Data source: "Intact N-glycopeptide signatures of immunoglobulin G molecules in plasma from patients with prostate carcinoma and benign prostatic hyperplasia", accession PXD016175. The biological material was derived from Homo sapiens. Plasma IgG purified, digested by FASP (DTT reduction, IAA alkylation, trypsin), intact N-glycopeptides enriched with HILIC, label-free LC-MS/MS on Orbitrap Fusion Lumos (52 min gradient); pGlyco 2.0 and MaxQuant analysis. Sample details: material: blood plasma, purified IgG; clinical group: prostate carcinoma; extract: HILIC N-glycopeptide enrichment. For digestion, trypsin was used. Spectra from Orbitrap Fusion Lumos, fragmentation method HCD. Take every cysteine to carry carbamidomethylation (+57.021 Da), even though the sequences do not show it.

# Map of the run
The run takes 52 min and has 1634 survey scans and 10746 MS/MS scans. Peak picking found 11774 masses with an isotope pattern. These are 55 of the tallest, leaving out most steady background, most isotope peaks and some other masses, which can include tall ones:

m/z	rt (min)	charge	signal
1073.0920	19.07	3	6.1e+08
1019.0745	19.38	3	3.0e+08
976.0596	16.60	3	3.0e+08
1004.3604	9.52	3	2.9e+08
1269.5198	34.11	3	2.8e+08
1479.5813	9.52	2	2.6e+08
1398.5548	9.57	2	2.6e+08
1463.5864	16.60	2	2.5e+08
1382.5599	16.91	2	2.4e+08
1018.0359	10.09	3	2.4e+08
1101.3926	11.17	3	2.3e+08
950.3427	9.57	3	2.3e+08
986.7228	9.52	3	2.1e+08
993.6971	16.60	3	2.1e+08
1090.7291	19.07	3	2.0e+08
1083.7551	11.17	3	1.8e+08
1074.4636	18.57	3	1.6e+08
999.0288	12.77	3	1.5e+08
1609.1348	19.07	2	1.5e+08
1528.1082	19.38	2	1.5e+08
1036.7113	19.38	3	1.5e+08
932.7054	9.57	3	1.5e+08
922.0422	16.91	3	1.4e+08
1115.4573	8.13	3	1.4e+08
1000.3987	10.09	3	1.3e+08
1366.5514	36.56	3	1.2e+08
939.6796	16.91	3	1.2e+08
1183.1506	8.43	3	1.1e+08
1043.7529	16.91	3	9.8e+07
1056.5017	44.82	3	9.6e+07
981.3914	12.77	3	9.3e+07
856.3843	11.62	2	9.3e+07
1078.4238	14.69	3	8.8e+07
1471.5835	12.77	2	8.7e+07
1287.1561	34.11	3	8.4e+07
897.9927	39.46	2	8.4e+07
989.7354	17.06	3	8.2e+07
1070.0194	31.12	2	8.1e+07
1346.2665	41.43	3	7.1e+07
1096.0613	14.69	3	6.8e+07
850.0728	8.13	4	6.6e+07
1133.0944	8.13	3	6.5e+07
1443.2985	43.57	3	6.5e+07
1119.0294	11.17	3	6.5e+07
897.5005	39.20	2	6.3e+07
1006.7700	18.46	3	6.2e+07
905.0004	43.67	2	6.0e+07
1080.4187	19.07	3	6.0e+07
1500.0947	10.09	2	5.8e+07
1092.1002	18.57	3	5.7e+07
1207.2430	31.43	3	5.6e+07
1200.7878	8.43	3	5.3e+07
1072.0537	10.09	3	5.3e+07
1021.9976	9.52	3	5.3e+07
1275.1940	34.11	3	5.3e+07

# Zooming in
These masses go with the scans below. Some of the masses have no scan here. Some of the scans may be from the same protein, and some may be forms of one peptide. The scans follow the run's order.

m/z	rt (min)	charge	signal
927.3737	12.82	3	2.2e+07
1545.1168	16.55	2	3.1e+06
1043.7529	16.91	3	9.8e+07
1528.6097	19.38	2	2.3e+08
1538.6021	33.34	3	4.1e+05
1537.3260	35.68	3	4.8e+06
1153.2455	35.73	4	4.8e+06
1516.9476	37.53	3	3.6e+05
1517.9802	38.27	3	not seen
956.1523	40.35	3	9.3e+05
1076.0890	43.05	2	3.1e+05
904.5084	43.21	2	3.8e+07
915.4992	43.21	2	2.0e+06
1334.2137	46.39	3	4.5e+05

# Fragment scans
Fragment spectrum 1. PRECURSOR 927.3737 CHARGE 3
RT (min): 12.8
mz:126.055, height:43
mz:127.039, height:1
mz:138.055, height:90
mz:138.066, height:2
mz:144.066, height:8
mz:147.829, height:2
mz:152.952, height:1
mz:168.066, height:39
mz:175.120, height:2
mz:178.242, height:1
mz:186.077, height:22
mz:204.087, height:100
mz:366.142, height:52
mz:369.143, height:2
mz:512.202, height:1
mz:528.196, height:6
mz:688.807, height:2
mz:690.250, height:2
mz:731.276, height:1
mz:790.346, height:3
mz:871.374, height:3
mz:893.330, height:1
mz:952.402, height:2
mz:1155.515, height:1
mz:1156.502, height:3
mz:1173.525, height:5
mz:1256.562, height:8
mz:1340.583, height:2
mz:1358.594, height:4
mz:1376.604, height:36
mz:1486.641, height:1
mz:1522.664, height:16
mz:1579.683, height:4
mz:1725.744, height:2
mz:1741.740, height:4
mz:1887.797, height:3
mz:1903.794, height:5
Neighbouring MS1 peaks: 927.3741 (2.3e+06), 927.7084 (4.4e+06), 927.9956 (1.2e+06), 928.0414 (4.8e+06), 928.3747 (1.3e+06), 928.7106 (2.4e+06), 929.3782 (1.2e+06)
Ion assignments: nothing assigned
First choice: unassigned

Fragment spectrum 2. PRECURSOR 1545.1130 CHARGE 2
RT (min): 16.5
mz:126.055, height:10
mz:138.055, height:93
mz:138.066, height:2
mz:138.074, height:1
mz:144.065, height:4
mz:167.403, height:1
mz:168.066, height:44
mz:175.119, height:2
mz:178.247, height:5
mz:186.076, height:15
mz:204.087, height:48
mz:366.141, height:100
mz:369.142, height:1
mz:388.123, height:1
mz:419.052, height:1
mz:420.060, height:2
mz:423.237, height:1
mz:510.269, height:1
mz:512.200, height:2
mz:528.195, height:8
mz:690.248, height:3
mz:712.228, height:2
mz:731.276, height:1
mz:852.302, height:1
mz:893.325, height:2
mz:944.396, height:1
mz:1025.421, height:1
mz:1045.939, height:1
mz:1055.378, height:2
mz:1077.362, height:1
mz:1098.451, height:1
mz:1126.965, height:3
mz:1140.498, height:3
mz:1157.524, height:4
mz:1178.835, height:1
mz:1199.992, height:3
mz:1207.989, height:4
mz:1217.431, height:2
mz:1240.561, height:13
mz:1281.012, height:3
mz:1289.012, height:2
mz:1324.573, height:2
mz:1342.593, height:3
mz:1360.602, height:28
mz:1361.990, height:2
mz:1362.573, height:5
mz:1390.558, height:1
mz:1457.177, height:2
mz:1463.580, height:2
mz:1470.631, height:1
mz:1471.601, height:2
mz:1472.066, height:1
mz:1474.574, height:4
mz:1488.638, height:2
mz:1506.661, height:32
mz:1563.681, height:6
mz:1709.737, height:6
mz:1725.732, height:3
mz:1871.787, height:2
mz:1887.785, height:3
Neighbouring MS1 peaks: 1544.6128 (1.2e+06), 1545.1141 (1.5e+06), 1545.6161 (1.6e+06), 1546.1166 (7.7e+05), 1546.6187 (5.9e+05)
Ion assignments: 175.12 = y1 | 423.24 = y3 | 510.27 = y4 | 369.14 = b3-H2O | 138.06 = oxonium HexNAc fragment | 144.07 = oxonium HexNAc fragment | 168.07 = oxonium HexNAc-2H2O | 186.08 = oxonium HexNAc-H2O | 204.09 = oxonium HexNAc | 366.14 = oxonium HexHexNAc | 512.20 = oxonium HexHexNAcFuc | 528.20 = oxonium Hex2HexNAc | 944.40 = Y4 2+ | 1025.42 = Y5 2+ | 1157.52 = Y0 | 1360.60 = Y1 | 1506.66 = Y1+Fuc | 1563.68 = Y2 | 1709.74 = Y2+Fuc | 1725.73 = Y3 | 1887.79 = Y4
First choice: EEQFN(HexNAc4Hex6Fuc1)STFR isolated at M+1
Confidence: 0.90
Could also be: nothing close

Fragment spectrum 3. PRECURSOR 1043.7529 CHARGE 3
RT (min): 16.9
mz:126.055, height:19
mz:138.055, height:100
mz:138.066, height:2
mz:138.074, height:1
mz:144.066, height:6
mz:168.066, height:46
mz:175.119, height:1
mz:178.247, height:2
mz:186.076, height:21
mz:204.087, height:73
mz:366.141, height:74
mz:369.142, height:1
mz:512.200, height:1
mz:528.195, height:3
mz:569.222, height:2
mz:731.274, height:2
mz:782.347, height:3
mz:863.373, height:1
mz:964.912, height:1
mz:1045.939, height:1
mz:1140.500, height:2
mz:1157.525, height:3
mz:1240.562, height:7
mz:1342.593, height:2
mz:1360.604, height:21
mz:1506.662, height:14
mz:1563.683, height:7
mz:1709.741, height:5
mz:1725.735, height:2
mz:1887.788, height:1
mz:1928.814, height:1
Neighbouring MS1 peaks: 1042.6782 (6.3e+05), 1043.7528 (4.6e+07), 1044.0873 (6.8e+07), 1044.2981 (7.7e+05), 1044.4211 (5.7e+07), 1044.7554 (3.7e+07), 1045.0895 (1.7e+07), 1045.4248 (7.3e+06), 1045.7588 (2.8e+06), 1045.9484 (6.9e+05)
Ion assignments: nothing assigned
First choice: none found

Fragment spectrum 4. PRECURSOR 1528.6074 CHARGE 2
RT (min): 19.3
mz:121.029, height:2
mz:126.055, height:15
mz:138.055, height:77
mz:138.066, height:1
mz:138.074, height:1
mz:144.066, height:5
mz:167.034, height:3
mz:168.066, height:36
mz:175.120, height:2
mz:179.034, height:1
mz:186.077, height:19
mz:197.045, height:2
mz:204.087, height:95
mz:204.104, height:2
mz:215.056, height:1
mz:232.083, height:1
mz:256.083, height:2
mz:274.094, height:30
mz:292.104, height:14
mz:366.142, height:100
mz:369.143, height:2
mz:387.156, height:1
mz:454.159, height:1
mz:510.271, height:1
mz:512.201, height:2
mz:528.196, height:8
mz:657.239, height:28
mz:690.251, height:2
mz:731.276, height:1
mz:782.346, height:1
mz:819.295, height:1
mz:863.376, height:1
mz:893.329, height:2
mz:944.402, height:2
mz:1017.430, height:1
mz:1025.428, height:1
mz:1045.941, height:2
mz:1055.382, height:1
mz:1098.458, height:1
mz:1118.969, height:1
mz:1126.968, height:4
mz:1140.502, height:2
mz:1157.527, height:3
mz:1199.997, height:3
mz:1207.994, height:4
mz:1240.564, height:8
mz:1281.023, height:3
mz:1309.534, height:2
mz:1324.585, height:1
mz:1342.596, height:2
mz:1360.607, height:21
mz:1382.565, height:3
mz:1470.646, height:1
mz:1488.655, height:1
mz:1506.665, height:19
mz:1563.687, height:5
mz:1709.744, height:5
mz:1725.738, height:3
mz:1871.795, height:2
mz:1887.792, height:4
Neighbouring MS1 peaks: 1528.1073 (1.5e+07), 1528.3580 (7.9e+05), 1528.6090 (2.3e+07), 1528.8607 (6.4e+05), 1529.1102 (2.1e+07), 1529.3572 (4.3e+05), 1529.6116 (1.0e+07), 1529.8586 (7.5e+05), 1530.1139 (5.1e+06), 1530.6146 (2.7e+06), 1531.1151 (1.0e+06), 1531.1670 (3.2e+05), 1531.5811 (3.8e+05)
Ion assignments: 175.12 = y1 | 510.27 = y4 | 387.16 = b3 | 369.14 = b3-H2O | 138.06 = oxonium HexNAc fragment | 144.07 = oxonium HexNAc fragment | 168.07 = oxonium HexNAc-2H2O | 186.08 = oxonium HexNAc-H2O | 204.09 = oxonium HexNAc | 274.09 = oxonium NeuAc-H2O | 292.10 = oxonium NeuAc | 366.14 = oxonium HexHexNAc | 512.20 = oxonium HexHexNAcFuc | 528.20 = oxonium Hex2HexNAc | 657.24 = oxonium HexHexNAcNeuAc | 782.35 = Y2 2+ | 863.38 = Y3 2+ | 944.40 = Y4 2+ | 1025.43 = Y5 2+ | 1157.53 = Y0 | 1360.61 = Y1 | 1506.67 = Y1+Fuc | 1563.69 = Y2 | 1709.74 = Y2+Fuc | 1725.74 = Y3 | 1887.79 = Y4
First choice: EEQFN(HexNAc4Hex4Fuc1NeuAc1)STFR isolated at M+1
Confidence: 0.90
Could also be: nothing close

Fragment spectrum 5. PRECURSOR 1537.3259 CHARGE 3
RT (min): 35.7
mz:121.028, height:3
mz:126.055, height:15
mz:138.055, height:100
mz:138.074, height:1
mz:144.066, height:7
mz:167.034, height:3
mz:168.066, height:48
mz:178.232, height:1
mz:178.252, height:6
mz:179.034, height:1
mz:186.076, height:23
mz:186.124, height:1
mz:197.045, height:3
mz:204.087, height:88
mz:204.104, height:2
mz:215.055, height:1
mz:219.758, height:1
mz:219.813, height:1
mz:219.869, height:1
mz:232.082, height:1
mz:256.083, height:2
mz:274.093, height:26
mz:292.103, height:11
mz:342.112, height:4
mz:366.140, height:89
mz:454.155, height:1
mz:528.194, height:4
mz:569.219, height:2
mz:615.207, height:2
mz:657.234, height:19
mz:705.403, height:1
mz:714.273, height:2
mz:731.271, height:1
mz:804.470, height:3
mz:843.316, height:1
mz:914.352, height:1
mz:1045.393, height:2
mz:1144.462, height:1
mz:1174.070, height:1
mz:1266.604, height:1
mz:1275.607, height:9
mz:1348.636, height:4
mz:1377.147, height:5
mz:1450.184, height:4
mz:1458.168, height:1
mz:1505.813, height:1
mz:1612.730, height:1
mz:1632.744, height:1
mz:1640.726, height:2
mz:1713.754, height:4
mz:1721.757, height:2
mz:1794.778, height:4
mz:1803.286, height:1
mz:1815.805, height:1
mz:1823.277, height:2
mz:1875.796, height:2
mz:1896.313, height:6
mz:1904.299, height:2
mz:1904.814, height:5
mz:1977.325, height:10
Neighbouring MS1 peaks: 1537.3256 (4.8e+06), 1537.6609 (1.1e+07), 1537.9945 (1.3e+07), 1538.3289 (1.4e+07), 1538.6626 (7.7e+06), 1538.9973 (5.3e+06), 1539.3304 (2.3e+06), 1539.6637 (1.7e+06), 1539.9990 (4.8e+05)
Ion assignments: 342.11 = y2 | 615.21 = y5 | 714.27 = y6 | 843.32 = y7 | 914.35 = y8 | 1045.39 = y9 | 1144.46 = y10 | 705.40 = b7 | 804.47 = b8 | 138.06 = oxonium HexNAc fragment | 144.07 = oxonium HexNAc fragment | 168.07 = oxonium HexNAc-2H2O | 186.08 = oxonium HexNAc-H2O | 204.09 = oxonium HexNAc | 274.09 = oxonium NeuAc-H2O | 292.10 = oxonium NeuAc | 366.14 = oxonium HexHexNAc | 528.19 = oxonium Hex2HexNAc | 657.23 = oxonium HexHexNAcNeuAc | 1174.07 = Y0 2+ | 1275.61 = Y1 2+ | 1348.64 = Y1+Fuc 2+ | 1377.15 = Y2 2+ | 1450.18 = Y2+Fuc 2+ | 1458.17 = Y3 2+ | 186.12 = internal GK
First choice: LAGKPTHVN(HexNAc5Hex5Fuc1NeuAc1)VSVVMAEVDGTCY
Confidence: 0.90
Could also be: nothing close

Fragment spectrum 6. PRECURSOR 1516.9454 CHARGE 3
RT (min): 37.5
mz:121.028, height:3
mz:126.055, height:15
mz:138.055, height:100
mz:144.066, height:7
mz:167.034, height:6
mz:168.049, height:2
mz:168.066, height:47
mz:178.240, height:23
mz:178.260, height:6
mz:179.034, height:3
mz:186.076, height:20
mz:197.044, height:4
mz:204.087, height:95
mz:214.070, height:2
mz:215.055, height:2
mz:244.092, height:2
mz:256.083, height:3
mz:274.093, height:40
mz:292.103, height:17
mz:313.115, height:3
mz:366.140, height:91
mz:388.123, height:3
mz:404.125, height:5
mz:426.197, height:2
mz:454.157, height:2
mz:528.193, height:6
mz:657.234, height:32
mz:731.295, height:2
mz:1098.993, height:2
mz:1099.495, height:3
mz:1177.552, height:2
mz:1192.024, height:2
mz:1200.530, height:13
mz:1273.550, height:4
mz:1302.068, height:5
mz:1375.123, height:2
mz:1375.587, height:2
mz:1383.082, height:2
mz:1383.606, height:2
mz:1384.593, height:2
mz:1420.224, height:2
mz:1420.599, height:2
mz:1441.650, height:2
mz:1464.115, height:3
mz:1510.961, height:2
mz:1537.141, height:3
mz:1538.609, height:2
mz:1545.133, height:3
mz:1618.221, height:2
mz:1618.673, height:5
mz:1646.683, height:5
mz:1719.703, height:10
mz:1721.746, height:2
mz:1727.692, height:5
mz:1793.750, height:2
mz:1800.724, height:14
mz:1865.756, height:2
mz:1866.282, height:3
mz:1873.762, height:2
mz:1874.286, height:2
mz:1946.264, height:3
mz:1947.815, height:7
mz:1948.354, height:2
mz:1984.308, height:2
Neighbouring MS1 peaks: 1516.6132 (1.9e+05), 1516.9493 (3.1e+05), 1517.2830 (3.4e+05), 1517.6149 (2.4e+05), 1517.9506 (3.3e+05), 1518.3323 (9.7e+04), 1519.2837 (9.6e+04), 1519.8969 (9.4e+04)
Ion assignments: nothing assigned
First choice: no peptide assigned

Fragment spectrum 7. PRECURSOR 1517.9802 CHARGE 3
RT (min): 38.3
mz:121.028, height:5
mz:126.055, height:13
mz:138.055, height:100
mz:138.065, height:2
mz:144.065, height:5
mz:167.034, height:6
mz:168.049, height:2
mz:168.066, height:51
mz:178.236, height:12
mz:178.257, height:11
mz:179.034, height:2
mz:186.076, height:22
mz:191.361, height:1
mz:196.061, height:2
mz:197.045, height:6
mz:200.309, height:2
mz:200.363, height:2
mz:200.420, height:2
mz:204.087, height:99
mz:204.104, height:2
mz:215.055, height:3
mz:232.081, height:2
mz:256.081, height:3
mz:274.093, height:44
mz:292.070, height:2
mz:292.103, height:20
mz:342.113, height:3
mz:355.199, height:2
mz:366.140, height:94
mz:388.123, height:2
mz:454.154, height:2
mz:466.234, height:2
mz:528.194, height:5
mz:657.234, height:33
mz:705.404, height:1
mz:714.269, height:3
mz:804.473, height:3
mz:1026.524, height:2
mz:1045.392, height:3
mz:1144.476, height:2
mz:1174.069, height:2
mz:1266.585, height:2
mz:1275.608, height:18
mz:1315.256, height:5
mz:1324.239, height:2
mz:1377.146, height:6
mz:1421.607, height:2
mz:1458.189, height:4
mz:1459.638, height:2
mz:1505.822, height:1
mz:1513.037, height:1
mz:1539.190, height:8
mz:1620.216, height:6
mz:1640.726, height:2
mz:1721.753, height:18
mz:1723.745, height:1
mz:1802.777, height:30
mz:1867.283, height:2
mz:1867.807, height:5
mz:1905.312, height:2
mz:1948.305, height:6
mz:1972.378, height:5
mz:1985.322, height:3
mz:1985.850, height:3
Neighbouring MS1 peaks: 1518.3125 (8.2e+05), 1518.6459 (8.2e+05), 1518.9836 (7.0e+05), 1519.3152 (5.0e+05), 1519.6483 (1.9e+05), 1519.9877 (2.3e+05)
Ion assignments: 342.11 = y2 | 714.27 = y6 | 1045.39 = y9 | 1144.48 = y10 | 705.40 = b7 | 804.47 = b8 | 138.06 = oxonium HexNAc fragment | 144.07 = oxonium HexNAc fragment | 168.07 = oxonium HexNAc-2H2O | 186.08 = oxonium HexNAc-H2O | 204.09 = oxonium HexNAc | 274.09 = oxonium NeuAc-H2O | 292.10 = oxonium NeuAc | 366.14 = oxonium HexHexNAc | 528.19 = oxonium Hex2HexNAc | 657.23 = oxonium HexHexNAcNeuAc | 1174.07 = Y0 2+ | 1275.61 = Y1 2+ | 1377.15 = Y2 2+ | 1458.19 = Y3 2+ | 1539.19 = Y4 2+ | 1620.22 = Y5 2+
First choice: LAGKPTHVN(HexNAc4Hex5NeuAc2)VSVVMAEVDGTCY
Confidence: 0.90
Could also be: nothing close

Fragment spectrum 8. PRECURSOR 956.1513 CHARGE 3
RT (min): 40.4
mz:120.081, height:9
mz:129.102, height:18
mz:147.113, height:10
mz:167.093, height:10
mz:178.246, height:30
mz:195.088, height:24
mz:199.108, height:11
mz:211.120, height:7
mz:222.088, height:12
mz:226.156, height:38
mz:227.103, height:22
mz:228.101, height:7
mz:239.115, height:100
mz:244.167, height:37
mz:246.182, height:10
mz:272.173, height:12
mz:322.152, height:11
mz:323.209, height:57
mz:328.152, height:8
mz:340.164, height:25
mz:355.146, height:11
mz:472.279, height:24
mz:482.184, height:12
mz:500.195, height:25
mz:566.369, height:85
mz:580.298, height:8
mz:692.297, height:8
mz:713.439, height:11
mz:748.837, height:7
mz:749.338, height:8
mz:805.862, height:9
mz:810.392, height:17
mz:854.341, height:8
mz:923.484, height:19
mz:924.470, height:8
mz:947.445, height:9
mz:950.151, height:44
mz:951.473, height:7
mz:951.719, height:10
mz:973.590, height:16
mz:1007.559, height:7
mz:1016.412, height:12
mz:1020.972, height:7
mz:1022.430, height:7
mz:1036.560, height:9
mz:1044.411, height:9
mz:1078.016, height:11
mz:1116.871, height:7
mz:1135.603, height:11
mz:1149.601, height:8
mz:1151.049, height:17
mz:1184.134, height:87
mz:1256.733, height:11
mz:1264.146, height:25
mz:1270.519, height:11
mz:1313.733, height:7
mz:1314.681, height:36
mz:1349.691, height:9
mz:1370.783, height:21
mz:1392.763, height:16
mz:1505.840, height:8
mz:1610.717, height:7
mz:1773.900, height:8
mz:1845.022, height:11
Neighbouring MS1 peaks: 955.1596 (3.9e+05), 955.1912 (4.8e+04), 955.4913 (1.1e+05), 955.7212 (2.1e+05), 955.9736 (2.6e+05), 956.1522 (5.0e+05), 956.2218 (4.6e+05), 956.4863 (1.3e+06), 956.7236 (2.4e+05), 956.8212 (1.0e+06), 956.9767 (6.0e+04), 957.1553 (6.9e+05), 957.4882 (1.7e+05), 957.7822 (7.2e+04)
Ion assignments: 147.11 = y1 | 244.17 = y2 | 566.37 = y5 | 713.44 = y6 | 973.59 = y8 | 1256.73 = y11 | 1370.78 = y13 | 1845.02 = y17 | 1135.60 = y21 2+ | 1184.13 = y22 2+ | 1264.15 = y23 2+ | 1314.68 = y24 2+ | 239.12 = b2 | 340.16 = b3 | 500.20 = b4 | 854.34 = b7 | 1022.43 = b9 | 1270.52 = b11 | 692.30 = b12 2+ | 748.84 = b13 2+ | 1610.72 = b15 | 805.86 = b15 2+ | 947.45 = b18 2+ | 1020.97 = b19 2+ | 1151.05 = b21 2+ | 129.10 = y1-H2O | 226.16 = y2-H2O | 322.15 = b3-H2O | 482.18 = b4-H2O | 211.12 = a2 | 950.15 = prec-H2O 3+ | 323.21 = internal PPK | 355.15 = internal CPP | 120.08 = imm. F | 749.34 = b13 2+ 13C
First choice: THTCPPCPAPELLGGPSVFLFPPKPK with a sodium ion in place of a proton (+21.982 Da); the site is not settled
Confidence: 0.90
Could also be: nothing close

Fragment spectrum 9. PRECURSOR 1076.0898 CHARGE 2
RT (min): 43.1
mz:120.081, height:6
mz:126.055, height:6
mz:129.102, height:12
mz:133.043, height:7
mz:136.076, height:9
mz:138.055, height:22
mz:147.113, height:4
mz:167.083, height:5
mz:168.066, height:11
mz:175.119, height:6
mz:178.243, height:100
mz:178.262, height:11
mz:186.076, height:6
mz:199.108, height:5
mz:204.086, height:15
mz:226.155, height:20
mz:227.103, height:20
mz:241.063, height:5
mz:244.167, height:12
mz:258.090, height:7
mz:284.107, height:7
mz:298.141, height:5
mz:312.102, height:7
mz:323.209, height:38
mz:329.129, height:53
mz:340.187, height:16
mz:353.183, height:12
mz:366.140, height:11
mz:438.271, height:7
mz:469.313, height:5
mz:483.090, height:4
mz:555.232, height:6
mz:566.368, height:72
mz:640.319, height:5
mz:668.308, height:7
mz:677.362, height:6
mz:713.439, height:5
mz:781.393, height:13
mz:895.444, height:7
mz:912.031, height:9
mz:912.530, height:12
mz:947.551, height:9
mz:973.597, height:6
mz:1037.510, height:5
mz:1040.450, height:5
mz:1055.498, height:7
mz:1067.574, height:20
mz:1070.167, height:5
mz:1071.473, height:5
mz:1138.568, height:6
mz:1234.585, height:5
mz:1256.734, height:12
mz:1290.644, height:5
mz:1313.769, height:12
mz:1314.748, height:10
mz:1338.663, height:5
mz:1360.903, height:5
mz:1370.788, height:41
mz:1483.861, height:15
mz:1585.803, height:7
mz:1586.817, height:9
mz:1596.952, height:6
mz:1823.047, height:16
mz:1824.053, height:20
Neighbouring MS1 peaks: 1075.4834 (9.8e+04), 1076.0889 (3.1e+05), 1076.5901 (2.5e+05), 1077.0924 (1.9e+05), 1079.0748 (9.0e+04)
Compared with scan 8, this peptide measures about 715.27 Da lighter. Shared peaks include that scan's y1, y2, y5, y6, y8, y11 and y13. Shifted by that mass: scan 8's b15 to 895.44 (b9 here).
Ion assignments: 147.11 = y1 | 244.17 = y2 | 469.31 = y4 | 566.37 = y5 | 713.44 = y6 | 973.60 = y8 | 1256.73 = y11 | 1313.77 = y12 | 1370.79 = y13 | 1483.86 = y14 | 1596.95 = y15 | 1823.05 = y17 | 912.03 = y17 2+ | 947.55 = y18 2+ | 258.09 = b2 | 329.13 = b3 | 555.23 = b5 | 668.31 = b6 | 781.39 = b7 | 895.44 = b9 | 1585.80 = b15 | 129.10 = y1-H2O | 226.16 = y2-H2O | 133.04 = a1 | 1067.57 = prec-NH3 2+ | 199.11 = internal PE-CO | 227.10 = internal PE | 298.14 = internal APE | 323.21 = internal PPK | 340.19 = internal PEL | 120.08 = imm. F | 912.53 = y17 2+ 13C | 1586.82 = b15 13C | 1824.05 = y17 13C
First choice: CPAPELLGGPSVFLFPPKPK
Confidence: 0.99
Could also be: nothing close

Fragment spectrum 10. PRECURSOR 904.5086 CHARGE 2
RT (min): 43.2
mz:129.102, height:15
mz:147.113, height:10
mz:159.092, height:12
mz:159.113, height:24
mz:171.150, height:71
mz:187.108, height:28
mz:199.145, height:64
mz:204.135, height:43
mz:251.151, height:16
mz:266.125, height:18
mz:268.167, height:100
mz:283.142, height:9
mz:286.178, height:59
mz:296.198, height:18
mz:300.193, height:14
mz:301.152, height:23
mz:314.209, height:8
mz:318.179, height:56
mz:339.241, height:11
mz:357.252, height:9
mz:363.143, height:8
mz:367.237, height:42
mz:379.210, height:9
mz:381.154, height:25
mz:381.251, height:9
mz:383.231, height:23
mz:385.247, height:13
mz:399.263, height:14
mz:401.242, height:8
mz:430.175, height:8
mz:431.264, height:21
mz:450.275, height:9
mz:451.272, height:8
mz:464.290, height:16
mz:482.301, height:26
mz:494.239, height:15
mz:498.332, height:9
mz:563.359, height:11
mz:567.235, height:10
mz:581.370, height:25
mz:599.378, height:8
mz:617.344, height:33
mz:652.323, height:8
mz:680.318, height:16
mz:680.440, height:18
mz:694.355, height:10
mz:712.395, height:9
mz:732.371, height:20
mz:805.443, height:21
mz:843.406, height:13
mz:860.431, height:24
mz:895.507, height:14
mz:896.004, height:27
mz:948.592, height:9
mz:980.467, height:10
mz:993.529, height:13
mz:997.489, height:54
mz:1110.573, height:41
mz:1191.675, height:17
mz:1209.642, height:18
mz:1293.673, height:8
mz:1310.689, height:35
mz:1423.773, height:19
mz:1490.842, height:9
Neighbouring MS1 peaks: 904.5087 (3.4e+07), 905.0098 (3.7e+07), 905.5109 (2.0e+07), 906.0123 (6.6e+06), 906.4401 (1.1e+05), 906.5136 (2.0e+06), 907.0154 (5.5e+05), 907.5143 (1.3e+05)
Ion assignments: 147.11 = y1 | 204.14 = y2 | 318.18 = y3 | 431.26 = y4 | 617.34 = y5 | 732.37 = y6 | 860.43 = y7 | 997.49 = y8 | 1110.57 = y9 | 1209.64 = y10 | 1310.69 = y11 | 1423.77 = y12 | 712.40 = y12 2+ | 805.44 = y14 2+ | 199.15 = b2 | 286.18 = b3 | 385.25 = b4 | 498.33 = b5 | 599.38 = b6 | 948.59 = b9 | 1191.68 = b11 | 1490.84 = b13 | 129.10 = y1-H2O | 187.11 = y2-NH3 | 301.15 = y3-NH3 | 843.41 = y7-NH3 | 980.47 = y8-NH3 | 1293.67 = y11-NH3 | 268.17 = b3-H2O | 367.24 = b4-H2O | 581.37 = b6-H2O | 680.44 = b7-H2O | 171.15 = a2 | 357.25 = a4 | 895.51 = prec-H2O 2+ | 896.00 = prec-NH3 2+ | 251.15 = internal LH | 266.13 = internal HQ | 296.20 = internal VLT-H2O | 300.19 = internal SVL | 314.21 = internal VLT | 379.21 = internal LHQ | 381.15 = internal HQD | 399.26 = internal VSVL | 401.24 = internal SVLT | 430.18 = internal QDW | 451.27 = internal TVLH | 494.24 = internal LHQD | 567.24 = internal HQDW | 159.09 = imm. W
First choice: VVSVLTVLHQDWLNGK
Confidence: 0.99
Could also be: nothing close

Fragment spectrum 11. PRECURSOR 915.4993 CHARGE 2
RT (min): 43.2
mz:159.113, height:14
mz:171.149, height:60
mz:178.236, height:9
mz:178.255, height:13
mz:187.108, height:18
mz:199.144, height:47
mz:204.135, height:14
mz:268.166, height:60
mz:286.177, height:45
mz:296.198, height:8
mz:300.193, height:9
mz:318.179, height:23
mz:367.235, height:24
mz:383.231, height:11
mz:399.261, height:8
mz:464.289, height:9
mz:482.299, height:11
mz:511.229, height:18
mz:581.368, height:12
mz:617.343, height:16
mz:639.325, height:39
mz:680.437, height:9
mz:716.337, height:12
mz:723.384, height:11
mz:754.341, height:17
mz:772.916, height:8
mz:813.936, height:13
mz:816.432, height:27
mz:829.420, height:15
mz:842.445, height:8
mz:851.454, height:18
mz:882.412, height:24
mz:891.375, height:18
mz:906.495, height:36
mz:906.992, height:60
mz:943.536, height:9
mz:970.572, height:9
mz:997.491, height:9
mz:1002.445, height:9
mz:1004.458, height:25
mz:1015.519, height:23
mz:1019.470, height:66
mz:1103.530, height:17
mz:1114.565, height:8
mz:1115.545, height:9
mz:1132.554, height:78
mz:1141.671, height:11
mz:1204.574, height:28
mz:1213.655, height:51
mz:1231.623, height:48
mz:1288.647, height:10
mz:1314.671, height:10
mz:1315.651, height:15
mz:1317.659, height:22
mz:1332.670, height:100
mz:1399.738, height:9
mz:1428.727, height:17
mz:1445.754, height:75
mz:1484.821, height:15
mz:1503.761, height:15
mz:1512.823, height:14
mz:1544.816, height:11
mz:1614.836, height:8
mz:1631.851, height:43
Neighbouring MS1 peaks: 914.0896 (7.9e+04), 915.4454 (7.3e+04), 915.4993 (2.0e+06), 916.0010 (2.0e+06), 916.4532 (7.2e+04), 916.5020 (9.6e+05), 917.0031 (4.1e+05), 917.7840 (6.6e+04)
Compared with scan 10, the neutral mass is about 21.98 Da heavier. The peaks in common include that scan's b2, b3, y2, y3 and y5. Shifted by that mass: that scan's b11 to 1213.66, b13 to 1512.82, y7 to 882.41, y8 to 1019.47, y9 to 1132.55.
Ion assignments: 204.14 = y2 | 318.18 = y3 | 617.34 = y5 | 882.41 = y7 | 1019.47 = y8 | 1132.55 = y9 | 1231.62 = y10 | 1332.67 = y11 | 1445.75 = y12 | 723.38 = y12 2+ | 1544.82 = y13 | 772.92 = y13 2+ | 1631.85 = y14 | 816.43 = y14 2+ | 199.14 = b2 | 286.18 = b3 | 1213.66 = b11 | 1399.74 = b12 | 1512.82 = b13 | 813.94 = b14 2+ | 842.45 = b15 2+ | 187.11 = y2-NH3 | 1002.45 = y8-NH3 | 1314.67 = y11-H2O | 1315.65 = y11-NH3 | 1428.73 = y12-NH3 | 1614.84 = y14-NH3 | 268.17 = b3-H2O | 367.24 = b4-H2O | 581.37 = b6-H2O | 680.44 = b7-H2O | 171.15 = a2 | 1484.82 = a13 | 906.50 = prec-H2O 2+ | 906.99 = prec-NH3 2+ | 300.19 = internal SVL | 399.26 = internal VSVL
First choice: VVSVLTVLHQDWLNGK with a sodium ion in place of a proton (+21.982 Da) (unlocalised)
Confidence: 0.90
Could also be: nothing close

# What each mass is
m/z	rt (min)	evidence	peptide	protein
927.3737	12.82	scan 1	not assigned	-
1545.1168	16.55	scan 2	EEQFN(HexNAc4Hex6Fuc1)STFR isolated at M+1	IGHG2
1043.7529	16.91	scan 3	not assigned	-
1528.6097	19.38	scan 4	EEQFN(HexNAc4Hex4Fuc1NeuAc1)STFR isolated at M+1	IGHG2
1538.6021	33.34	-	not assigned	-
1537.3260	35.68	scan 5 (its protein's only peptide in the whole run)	LAGKPTHVN(HexNAc5Hex5Fuc1NeuAc1)VSVVMAEVDGTCY	IGHA1 (rests on one peptide)
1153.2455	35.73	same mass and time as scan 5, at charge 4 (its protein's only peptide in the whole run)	LAGKPTHVN(HexNAc5Hex5Fuc1NeuAc1)VSVVMAEVDGTCY	IGHA1 (rests on one peptide)
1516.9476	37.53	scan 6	not assigned	-
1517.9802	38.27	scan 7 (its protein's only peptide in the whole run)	LAGKPTHVN(HexNAc4Hex5NeuAc2)VSVVMAEVDGTCY	IGHA1 (rests on one peptide)
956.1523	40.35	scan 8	THTCPPCPAPELLGGPSVFLFPPKPK and a sodium ion in place of a proton (+21.982 Da), position not fixed by the fragments	Immunoglobulin gamma-1 heavy chain (P0DOX5) (or a close relative)
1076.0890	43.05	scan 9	CPAPELLGGPSVFLFPPKPK	Immunoglobulin gamma-1 heavy chain (P0DOX5) (or a close relative)
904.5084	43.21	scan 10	VVSVLTVLHQDWLNGK	Immunoglobulin gamma-1 heavy chain (P0DOX5) (or a close relative)
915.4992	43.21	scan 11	VVSVLTVLHQDWLNGK with a sodium ion in place of a proton (+21.982 Da) (unlocalised)	Immunoglobulin gamma-1 heavy chain (P0DOX5) (or a close relative)
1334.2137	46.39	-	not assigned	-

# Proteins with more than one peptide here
- Scans 8, 9, 10 and 11: 3 peptides of Immunoglobulin gamma-1 heavy chain (P0DOX5). These scans cover residues 225-250 and 304-319 of its 449 residues. Each could also come from a close relative.